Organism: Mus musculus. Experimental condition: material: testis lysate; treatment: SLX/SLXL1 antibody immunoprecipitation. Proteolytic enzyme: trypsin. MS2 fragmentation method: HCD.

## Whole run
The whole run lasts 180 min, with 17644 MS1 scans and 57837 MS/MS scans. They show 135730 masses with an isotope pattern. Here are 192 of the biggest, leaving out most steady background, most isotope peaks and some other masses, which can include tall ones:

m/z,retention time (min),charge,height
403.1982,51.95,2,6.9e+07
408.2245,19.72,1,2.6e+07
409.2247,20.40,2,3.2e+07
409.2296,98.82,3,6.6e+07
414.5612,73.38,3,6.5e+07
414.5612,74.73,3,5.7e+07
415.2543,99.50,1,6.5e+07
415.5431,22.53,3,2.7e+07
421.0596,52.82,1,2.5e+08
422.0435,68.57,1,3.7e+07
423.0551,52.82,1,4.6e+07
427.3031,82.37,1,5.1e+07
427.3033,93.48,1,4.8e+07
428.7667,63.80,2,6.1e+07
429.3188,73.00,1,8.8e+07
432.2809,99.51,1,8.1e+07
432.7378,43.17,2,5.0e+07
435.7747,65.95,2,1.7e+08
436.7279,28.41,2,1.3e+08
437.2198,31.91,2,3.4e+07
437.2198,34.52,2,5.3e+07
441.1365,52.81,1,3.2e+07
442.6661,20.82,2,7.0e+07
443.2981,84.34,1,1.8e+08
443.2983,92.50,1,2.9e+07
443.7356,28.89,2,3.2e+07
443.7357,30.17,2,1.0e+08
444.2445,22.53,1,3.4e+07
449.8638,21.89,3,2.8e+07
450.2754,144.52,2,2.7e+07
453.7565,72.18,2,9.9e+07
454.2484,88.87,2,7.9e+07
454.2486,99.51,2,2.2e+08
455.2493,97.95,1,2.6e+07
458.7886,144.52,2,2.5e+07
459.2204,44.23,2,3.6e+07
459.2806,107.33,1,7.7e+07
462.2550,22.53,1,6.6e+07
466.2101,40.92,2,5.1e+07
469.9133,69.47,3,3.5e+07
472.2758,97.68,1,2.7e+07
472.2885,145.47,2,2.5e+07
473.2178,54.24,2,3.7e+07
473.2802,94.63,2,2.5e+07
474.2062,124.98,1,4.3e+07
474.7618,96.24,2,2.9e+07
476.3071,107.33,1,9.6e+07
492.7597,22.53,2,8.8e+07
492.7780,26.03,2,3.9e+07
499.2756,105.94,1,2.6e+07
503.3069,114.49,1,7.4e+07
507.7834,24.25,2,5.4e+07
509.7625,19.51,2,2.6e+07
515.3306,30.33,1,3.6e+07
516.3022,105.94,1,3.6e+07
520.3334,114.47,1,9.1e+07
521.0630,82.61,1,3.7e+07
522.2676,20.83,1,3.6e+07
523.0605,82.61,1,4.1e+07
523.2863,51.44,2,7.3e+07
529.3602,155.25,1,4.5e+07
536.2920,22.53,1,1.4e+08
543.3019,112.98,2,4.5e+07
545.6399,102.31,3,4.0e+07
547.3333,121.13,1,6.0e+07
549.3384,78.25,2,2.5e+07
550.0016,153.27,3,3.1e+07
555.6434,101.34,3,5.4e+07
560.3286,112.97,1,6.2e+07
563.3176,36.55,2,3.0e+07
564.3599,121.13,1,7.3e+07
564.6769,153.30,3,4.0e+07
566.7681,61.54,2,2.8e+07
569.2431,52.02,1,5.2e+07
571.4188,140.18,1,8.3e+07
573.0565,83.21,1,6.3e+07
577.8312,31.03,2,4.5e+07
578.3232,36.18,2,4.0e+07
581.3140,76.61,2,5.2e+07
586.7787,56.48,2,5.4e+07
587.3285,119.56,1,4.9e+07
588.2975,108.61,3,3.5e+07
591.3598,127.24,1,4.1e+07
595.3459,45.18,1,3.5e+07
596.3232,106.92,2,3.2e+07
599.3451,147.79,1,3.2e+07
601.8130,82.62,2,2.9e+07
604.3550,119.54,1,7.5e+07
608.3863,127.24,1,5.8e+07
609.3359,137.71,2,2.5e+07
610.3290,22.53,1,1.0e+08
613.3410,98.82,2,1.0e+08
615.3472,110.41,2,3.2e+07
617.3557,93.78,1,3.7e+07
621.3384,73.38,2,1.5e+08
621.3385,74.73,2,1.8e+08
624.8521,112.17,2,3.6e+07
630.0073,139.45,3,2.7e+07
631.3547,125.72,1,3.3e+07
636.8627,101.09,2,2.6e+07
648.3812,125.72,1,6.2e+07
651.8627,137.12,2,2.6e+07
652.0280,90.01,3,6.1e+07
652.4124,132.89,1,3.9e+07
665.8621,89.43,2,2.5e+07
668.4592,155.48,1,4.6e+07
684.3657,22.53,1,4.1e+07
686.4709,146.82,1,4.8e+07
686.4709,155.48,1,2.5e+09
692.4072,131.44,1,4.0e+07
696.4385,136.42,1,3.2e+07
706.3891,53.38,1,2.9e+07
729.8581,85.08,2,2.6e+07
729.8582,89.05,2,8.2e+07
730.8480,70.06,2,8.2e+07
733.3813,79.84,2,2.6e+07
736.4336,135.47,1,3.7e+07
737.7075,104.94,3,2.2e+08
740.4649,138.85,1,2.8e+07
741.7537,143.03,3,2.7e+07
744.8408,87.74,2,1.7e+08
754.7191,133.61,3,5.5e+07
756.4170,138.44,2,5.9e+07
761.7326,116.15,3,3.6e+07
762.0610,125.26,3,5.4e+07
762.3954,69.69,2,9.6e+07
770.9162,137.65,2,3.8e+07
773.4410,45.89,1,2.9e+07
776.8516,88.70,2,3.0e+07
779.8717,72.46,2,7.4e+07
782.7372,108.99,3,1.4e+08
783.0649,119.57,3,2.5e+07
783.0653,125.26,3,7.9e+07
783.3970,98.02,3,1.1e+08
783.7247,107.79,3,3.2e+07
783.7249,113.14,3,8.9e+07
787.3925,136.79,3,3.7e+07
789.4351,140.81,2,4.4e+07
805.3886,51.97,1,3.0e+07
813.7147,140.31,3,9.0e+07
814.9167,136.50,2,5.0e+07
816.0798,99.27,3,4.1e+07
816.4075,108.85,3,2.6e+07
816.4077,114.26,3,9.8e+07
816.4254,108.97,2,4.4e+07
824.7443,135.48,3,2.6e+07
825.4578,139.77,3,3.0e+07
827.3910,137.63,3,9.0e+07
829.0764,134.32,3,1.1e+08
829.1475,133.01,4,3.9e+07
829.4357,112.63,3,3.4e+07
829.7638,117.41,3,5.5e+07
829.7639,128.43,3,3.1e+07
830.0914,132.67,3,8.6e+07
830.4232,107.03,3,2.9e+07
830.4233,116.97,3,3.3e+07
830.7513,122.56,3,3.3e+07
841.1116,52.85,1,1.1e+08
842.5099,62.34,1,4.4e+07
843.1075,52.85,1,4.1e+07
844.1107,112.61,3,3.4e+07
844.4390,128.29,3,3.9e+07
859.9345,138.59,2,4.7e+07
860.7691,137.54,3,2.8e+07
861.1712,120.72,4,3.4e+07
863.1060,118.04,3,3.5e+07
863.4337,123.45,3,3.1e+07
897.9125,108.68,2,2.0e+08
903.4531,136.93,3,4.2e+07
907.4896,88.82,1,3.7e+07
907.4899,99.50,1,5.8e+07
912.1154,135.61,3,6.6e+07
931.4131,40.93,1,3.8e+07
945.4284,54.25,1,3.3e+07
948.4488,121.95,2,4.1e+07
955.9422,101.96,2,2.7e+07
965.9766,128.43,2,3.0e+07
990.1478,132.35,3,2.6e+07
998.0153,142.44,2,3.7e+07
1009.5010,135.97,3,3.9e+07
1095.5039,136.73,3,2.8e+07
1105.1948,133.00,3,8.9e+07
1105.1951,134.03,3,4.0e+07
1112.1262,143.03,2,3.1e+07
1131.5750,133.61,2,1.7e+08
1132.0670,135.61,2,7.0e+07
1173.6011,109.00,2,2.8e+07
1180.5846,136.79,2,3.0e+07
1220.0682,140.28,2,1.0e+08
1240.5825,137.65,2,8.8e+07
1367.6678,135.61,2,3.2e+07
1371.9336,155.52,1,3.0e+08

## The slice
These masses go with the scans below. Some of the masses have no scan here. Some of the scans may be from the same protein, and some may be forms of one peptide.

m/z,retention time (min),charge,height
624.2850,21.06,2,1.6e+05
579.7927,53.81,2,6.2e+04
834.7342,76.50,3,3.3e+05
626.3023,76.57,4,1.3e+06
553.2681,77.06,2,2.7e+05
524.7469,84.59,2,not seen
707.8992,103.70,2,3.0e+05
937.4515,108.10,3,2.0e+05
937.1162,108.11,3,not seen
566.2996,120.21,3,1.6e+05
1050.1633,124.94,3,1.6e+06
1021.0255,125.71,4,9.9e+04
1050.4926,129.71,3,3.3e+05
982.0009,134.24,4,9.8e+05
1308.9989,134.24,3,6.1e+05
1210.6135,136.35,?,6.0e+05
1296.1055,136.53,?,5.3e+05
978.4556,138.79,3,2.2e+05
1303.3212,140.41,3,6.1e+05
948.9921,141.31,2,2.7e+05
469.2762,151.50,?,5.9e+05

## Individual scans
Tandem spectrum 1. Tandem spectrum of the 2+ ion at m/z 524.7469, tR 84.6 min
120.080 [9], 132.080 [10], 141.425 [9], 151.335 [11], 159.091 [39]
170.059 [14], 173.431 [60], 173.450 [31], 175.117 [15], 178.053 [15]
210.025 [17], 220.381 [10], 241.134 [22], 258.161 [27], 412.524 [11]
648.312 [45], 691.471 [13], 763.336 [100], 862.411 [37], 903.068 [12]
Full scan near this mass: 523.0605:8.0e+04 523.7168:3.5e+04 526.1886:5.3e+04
Candidate: WVDGWETR
Confidence in the match: 99%
Close rivals: none found
Peak labels: 763.336 (y6) | 648.312 (y5) | 159.091 (imm(W)) | 862.411 (y7) | 258.161 (a2) | 175.117 (y1)

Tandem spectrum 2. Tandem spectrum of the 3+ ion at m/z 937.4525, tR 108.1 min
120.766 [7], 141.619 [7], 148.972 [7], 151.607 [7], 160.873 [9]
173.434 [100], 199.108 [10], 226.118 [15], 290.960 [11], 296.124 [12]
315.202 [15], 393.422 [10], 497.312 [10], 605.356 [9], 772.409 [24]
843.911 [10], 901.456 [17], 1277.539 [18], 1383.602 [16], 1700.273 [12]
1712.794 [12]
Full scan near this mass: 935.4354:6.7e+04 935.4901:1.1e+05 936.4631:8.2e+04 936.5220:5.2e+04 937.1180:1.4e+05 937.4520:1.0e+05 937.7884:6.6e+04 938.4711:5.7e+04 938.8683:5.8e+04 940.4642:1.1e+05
Candidate: GVGMPVHAYMDPQPSELVEPTC[+57.0215]VPAK isolated at M+1
Confidence in the match: 60%
Close rivals: another sequence or form - 40%
Peak labels: 772.409 (y7) | 901.456 (y8) | 1383.602 (b13) | 315.202 (y3)

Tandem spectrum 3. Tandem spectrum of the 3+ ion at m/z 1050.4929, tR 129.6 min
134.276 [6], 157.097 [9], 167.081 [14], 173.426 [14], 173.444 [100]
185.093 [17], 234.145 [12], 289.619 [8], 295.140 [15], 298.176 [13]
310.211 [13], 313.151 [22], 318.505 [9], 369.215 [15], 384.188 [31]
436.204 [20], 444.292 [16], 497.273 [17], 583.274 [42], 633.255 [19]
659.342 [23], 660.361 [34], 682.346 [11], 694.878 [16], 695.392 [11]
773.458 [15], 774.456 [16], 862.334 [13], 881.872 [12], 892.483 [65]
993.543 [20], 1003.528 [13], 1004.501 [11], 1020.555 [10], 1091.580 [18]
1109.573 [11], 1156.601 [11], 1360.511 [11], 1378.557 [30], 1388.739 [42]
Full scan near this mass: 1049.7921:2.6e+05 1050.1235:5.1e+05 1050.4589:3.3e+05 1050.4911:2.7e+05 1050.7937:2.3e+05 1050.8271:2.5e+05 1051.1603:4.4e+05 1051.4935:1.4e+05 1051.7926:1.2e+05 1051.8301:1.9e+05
Candidate: TPSSMENDSSNLDPSQAPSLAQPLVFSN[+0.9840]SK
Confidence in the match: 90%
Close rivals: none found
Peak labels: 892.483 (y8) | 583.274 (y5) | 1388.739 (y13) | 384.188 (internal PSQA) | 1378.557 (b13) | 659.342 (internal PLVFSN[+0.9840]) | 313.151 (internal PSQ) | 436.204 (y4) | 633.255 (b6) | 1091.580 (y10) | 497.273 (internal PSLAQ) | 185.093 (internal PS) | 694.878 (y13^2) | 295.140 (internal PSQ-18) | 369.215 (internal APSL) | 167.081 (internal PS-18) | 298.176 (internal PSL) | 1003.528 (y9-17) | 862.334 (b8) | 234.145 (y2) | 682.346 (y6) | 1360.511 (b13-18) | 1020.555 (y9) | 157.097 (internal PS-28)

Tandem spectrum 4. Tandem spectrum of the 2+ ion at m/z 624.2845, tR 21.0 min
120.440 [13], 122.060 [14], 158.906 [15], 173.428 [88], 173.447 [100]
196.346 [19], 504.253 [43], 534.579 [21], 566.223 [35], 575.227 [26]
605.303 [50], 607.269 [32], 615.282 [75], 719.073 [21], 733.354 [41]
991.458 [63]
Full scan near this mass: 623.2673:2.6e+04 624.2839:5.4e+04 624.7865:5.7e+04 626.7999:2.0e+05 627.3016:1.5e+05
Candidate: QQEEQTGSGQR
Confidence in the match: 90%
Close rivals: none found
Peak labels: 615.282 (parent-18^2) | 991.458 (y9) | 605.303 (y6) | 504.253 (y5) | 733.354 (y7)

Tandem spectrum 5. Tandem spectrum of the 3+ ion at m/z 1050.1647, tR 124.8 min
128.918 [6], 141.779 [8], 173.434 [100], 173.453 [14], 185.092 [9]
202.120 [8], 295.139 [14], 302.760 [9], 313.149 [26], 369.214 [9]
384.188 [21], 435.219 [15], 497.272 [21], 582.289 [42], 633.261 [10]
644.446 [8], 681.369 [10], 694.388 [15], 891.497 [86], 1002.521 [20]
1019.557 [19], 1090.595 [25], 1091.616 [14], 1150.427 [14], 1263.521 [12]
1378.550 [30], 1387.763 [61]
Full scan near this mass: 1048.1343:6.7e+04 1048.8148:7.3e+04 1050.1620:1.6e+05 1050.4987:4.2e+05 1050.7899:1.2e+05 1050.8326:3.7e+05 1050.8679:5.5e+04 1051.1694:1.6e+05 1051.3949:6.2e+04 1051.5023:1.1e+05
Compared with scan 3, this peptide measures about 0.98 Da lighter. Shared peaks include scan 3's b6 and b13. Shifted by that mass: scan 3's y4 to 435.219, y5 to 582.289, y8 to 891.497, y9 to 1019.557, y10 to 1090.595.
Candidate: TPSSMENDSSNLDPSQAPSLAQPLVFSNSK
Confidence in the match: 90%
Close rivals: none found
Peak labels: 891.497 (y8) | 1387.763 (y13) | 582.289 (y5) | 1378.550 (b13) | 313.149 (internal PSQ) | 1090.595 (y10) | 384.188 (internal PSQA) | 497.272 (internal PSLAQ) | 1002.521 (y9-17) | 1019.557 (y9) | 694.388 (y13^2) | 435.219 (y4) | 295.139 (internal PSQ-18) | 1150.427 (b11) | 1263.521 (b12) | 633.261 (b6) | 185.092 (internal PS) | 369.214 (internal APSL)

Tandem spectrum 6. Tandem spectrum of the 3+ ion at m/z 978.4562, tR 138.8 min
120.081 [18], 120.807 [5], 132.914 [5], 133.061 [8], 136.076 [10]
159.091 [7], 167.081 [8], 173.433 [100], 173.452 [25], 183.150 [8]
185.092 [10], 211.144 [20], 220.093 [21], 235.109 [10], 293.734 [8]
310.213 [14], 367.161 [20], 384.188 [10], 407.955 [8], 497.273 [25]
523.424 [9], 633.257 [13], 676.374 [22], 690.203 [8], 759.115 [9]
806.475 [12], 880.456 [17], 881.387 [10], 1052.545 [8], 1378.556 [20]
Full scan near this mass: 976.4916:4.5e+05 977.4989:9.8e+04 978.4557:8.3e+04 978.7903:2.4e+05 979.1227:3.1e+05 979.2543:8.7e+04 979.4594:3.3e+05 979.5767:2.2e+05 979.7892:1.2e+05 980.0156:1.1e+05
Against scan 5, this peptide measures about 215.13 Da lighter. The peaks in common include scan 5's b6 and b13. Moved by the same mass: scan 5's y4 to 220.093 (y2 here), y5 to 367.161 (y3 here), y8 to 676.374 (y6 here).
Candidate: TPSSMENDSSNLDPSQAPSLAQPLVFSN
Confidence in the match: 60%
Close rivals: another sequence or form - 40%
Peak labels: 497.273 (internal PSLAQ) | 676.374 (y6) | 220.093 (y2) | 367.161 (y3) | 1378.556 (b13) | 120.081 (imm(F)) | 310.213 (internal PLV) | 633.257 (b6) | 384.188 (internal PSQA) | 133.061 (y1)

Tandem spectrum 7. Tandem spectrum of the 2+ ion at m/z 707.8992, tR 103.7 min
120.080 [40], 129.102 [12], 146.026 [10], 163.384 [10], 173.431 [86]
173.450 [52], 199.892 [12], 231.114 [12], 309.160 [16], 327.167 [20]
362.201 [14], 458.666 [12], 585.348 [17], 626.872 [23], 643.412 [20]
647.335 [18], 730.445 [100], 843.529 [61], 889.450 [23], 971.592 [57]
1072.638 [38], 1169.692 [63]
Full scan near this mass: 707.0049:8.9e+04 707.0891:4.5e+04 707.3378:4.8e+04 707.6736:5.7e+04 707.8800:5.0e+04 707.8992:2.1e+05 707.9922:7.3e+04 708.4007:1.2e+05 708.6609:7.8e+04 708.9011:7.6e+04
Candidate: GSTPTQISEIIIR
Confidence in the match: 99%
Close rivals: none found
Peak labels: 730.445 (y6) | 1169.692 (y10) | 843.529 (y7) | 971.592 (y8) | 1072.638 (y9) | 626.872 (y11-18^2) | 643.412 (y5) | 327.167 (internal PTQ) | 585.348 (y10^2)

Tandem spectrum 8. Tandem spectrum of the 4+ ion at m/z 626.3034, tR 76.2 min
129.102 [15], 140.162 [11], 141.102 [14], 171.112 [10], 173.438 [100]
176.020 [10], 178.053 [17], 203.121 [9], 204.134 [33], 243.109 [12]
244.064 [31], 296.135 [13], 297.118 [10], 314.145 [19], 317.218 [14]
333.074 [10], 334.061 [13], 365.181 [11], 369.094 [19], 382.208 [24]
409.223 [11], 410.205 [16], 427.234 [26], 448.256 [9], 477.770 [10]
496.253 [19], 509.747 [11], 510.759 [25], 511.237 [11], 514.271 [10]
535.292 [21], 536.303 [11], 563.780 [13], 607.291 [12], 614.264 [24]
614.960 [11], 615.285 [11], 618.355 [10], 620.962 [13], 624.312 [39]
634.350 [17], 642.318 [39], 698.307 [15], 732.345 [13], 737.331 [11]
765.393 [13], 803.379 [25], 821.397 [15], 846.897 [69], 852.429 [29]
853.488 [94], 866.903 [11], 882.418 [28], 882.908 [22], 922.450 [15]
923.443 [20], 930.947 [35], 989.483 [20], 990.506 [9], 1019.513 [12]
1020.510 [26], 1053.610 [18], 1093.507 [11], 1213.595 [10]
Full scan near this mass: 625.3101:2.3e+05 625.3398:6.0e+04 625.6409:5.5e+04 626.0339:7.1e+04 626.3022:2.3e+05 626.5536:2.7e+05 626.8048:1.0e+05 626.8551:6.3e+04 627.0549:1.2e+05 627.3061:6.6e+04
Candidate: QNAISQPASGSTFSHHSMVSMLGK
Confidence in the match: 99%
Close rivals: none found
Peak labels: 846.897 (y16^2) | 642.318 (b6) | 624.312 (b6-18) | 930.947 (y18^2) | 204.134 (y2) | 852.429 (y8) | 882.418 (y17^2) | 427.234 (b4) | 803.379 (y15^2) | 535.292 (y5) | 989.483 (y9) | 496.253 (b5-18) | 314.145 (b3) | 634.350 (y6) | 410.205 (b4-17) | 129.102 (y1-18) | 317.218 (y3) | 620.962 (y18^3) | 296.135 (b3-18) | 563.780 (y10^2) | 765.393 (y7) | 607.291 (y11^2) | 243.109 (b2) | 409.223 (b4-18) | 1093.507 (b21^2) | 1213.595 (y11) | 514.271 (b5) | 297.118 (b3-17) | 171.112 (internal LG) | 448.256 (y4)

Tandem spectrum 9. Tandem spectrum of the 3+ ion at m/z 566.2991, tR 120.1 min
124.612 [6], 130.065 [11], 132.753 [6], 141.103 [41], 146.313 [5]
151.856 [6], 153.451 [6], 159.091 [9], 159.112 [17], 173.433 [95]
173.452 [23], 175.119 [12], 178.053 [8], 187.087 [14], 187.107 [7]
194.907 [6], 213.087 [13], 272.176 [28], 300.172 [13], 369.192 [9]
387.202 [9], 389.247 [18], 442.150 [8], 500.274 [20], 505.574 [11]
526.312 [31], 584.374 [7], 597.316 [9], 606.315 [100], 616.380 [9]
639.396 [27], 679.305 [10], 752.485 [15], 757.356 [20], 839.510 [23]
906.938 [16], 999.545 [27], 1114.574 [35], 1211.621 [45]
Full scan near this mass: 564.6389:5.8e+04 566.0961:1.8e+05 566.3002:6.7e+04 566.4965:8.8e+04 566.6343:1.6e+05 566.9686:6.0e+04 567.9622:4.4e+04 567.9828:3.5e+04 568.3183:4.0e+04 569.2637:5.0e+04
Candidate: LWSVPDC[+57.0215]SLLHTLR
Confidence in the match: 99%
Close rivals: none found
Peak labels: 606.315 (y10^2) | 1211.621 (y10) | 1114.574 (y9) | 526.312 (y4) | 272.176 (a2) | 639.396 (y5) | 999.545 (y8) | 839.510 (y7) | 500.274 (y8^2) | 389.247 (y3) | 159.112 (internal SV-28) | 752.485 (y6) | 300.172 (b2) | 213.087 (internal PD) | 175.119 (y1) | 159.091 (imm(W)) | 597.316 (y10-18^2) | 387.202 (b3) | 369.192 (b3-18) | 187.107 (internal SV)

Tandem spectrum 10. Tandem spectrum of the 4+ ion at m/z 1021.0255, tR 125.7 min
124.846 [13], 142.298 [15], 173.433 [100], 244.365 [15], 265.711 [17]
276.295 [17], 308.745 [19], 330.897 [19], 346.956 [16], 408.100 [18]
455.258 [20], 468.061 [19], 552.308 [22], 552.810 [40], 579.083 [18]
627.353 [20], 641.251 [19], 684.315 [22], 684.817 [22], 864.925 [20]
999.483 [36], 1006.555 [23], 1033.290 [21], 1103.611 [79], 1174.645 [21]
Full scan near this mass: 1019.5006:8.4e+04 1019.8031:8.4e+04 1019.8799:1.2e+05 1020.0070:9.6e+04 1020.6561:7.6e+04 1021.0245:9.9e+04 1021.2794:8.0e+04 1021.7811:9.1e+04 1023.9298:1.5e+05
Candidate: RQAFTPSSTMMEVFLQEKPPAVATSTAAPPPPSSPLPSK
Confidence in the match: 60%
Close rivals: another sequence or form - 40%
Peak labels: 1103.611 (y11) | 1006.555 (y10) | 684.817 (b12^2 13C) | 684.315 (b12^2) | 552.308 (y11^2) | 1174.645 (y12) | 455.258 (y9^2)

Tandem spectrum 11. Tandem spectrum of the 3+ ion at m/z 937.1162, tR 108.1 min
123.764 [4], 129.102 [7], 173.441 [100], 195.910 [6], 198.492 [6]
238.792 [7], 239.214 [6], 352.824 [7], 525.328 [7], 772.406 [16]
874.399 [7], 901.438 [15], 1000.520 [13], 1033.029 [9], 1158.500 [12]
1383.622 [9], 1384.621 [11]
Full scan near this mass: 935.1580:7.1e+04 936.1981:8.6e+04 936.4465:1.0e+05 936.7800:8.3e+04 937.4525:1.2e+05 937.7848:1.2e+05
Candidate: GVGMPVHAYMDPQPSELVEPTC[+57.0215]VPAK
Confidence in the match: 60%
Close rivals: another sequence or form - 40%
Peak labels: 772.406 (y7) | 901.438 (y8) | 1000.520 (y9) | 1158.500 (b11) | 1384.621 (b13 13C) | 1383.622 (b13) | 129.102 (a2)

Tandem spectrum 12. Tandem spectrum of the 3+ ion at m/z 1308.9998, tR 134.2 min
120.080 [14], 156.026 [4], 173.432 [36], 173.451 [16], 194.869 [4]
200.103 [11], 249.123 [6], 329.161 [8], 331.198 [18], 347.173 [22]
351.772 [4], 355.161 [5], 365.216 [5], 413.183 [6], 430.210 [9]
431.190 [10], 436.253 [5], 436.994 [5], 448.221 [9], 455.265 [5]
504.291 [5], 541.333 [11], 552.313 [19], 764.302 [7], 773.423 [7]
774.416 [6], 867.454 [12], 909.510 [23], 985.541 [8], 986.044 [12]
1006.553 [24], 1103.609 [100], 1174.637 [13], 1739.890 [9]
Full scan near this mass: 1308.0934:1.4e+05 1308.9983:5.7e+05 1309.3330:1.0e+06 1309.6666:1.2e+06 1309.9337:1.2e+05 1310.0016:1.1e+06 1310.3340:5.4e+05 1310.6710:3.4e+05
Candidate: QAFTPSSTMMEVFLQEKPPAVATSTAAPPPPSSPLPSK
Confidence in the match: 90%
Close rivals: none found
Peak labels: 1103.609 (y11) | 1006.553 (y10) | 909.510 (y9) | 347.173 (b3) | 552.313 (y11^2) | 331.198 (y3) | 120.080 (imm(F)) | 1174.637 (y12) | 986.044 (y21^2 13C) | 541.333 (y5) | 200.103 (b2) | 431.190 (b4-17) | 430.210 (b4-18) | 448.221 (b4) | 985.541 (y21^2) | 329.161 (b3-18) | 249.123 (internal FT) | 365.216 (internal PPAV)

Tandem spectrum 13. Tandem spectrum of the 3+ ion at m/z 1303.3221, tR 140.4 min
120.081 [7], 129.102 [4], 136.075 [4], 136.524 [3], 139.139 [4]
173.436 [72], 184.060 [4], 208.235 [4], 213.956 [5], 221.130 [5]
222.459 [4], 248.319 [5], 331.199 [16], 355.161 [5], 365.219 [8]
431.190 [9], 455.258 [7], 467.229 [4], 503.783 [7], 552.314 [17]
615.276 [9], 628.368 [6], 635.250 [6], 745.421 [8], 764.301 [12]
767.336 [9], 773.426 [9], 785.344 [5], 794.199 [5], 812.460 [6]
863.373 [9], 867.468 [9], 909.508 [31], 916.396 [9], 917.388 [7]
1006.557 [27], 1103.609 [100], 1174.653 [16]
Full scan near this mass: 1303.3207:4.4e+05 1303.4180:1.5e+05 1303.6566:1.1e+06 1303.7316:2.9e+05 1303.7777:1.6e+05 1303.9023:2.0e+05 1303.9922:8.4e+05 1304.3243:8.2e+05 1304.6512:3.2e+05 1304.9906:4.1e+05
Relative to scan 12, this peptide measures about 17.03 Da lighter. Recurring here: that scan's y3, y9, y10, y11, y11^2 and y12. Moved by the same mass: that scan's b4 to 431.190.
Candidate: [-17.0265]-QAFTPSSTMMEVFLQEKPPAVATSTAAPPPPSSPLPSK
Confidence in the match: 60%
Close rivals: another sequence or form - 40%
Peak labels: 1103.609 (y11) | 909.508 (y9) | 1006.557 (y10) | 552.314 (y11^2) | 331.199 (y3) | 1174.653 (y12) | 431.190 (b4) | 615.276 (b6) | 916.396 (b9-18) | 365.219 (internal PPAV) | 455.258 (y9^2) | 503.783 (y10^2) | 917.388 (b9-17) | 120.081 (imm(F)) | 635.250 (internal PSSTMM) | 812.460 (y8) | 628.368 (y6) | 785.344 (b8-18) | 129.102 (y1-18)

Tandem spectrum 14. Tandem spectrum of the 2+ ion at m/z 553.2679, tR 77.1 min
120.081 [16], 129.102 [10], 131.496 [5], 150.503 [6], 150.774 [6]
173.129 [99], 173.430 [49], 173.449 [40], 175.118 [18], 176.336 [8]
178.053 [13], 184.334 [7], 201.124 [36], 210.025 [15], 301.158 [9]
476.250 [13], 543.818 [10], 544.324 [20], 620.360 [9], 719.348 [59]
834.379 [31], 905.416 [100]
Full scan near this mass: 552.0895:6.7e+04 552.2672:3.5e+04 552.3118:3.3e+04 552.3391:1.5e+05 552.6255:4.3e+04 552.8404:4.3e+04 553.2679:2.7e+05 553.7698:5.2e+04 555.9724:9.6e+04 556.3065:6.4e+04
Candidate: SIADGWETAR
Confidence in the match: 99%
Close rivals: none found
Peak labels: 905.416 (y8) | 173.129 (a2) | 719.348 (y6) | 201.124 (b2) | 834.379 (y7) | 175.118 (y1) | 476.250 (y4)

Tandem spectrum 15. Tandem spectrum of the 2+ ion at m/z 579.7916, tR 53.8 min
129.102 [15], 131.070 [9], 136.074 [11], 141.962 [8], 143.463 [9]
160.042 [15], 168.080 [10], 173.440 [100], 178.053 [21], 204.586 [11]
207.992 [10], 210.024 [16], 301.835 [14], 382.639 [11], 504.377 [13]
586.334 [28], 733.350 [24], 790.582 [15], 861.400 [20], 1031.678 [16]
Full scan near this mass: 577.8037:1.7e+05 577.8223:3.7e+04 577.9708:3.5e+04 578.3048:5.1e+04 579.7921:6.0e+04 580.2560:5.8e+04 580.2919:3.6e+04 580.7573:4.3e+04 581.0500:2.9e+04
Candidate: SPLQEAEGTAR
Confidence in the match: 60%
Close rivals: another sequence or form - 40%
Peak labels: 733.350 (y7) | 861.400 (y8)

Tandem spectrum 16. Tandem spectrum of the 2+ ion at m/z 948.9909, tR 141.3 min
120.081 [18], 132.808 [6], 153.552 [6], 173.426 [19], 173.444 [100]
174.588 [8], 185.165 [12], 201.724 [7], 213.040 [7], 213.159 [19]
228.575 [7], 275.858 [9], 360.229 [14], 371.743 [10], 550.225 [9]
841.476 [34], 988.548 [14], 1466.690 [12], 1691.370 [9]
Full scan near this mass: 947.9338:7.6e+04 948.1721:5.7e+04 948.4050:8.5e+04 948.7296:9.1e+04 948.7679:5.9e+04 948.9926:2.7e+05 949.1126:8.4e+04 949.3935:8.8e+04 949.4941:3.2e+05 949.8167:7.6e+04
Candidate: VLFATDDFFGPAENLIK
Confidence in the match: 90%
Close rivals: none found
Peak labels: 841.476 (y8) | 213.159 (b2) | 120.081 (imm(F)) | 360.229 (b3) | 988.548 (y9) | 1466.690 (y13) | 185.165 (a2)

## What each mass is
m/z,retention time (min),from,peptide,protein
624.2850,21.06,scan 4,QQEEQTGSGQR,a variant or close relative of Ubap2l
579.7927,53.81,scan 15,SPLQEAEGTAR (uncertain),"Alms1, if the peptide is right"
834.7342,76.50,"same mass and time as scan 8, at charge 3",QNAISQPASGSTFSHHSMVSMLGK,Ubap2l
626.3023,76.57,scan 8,QNAISQPASGSTFSHHSMVSMLGK,Ubap2l
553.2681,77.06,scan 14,SIADGWETAR,Allc
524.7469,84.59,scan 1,WVDGWETR,Allc
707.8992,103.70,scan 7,GSTPTQISEIIIR,Mycbp2
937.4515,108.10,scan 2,GVGMPVHAYMDPQPSELVEPTC[+57.0215]VPAK isolated at M+1 (uncertain),"Alms1, if the peptide is right"
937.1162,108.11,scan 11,GVGMPVHAYMDPQPSELVEPTC[+57.0215]VPAK (uncertain),"Alms1, if the peptide is right"
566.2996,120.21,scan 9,LWSVPDC[+57.0215]SLLHTLR,Prpf4
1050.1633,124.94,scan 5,TPSSMENDSSNLDPSQAPSLAQPLVFSNSK,Ubap2l
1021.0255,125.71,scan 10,RQAFTPSSTMMEVFLQEKPPAVATSTAAPPPPSSPLPSK (uncertain),"Ubap2l, if the peptide is right"
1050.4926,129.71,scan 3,TPSSMENDSSNLDPSQAPSLAQPLVFSN[+0.9840]SK,Ubap2l
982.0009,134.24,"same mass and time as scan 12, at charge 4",QAFTPSSTMMEVFLQEKPPAVATSTAAPPPPSSPLPSK,Ubap2l
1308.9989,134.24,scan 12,QAFTPSSTMMEVFLQEKPPAVATSTAAPPPPSSPLPSK,Ubap2l
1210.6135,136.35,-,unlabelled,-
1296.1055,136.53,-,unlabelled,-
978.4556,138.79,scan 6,TPSSMENDSSNLDPSQAPSLAQPLVFSN (uncertain),"Ubap2l, if the peptide is right"
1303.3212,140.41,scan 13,[-17.0265]-QAFTPSSTMMEVFLQEKPPAVATSTAAPPPPSSPLPSK (uncertain),"Ubap2l, if the peptide is right"
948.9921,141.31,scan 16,VLFATDDFFGPAENLIK,Allc
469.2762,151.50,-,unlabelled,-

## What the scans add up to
- Scans 1, 14 and 16: 3 peptides of Probable inactive allantoicase (Allc, Q9JHX6). These scans cover residues 31-47, 64-71 and 249-258 of its 414 residues.
- Scans 3, 4, 5, 8 and 12: 4 peptides of Ubiquitin-associated protein 2-like (Ubap2l, Q80X50) or of its close relatives. Scans 6, 10 and 13 may belong here too.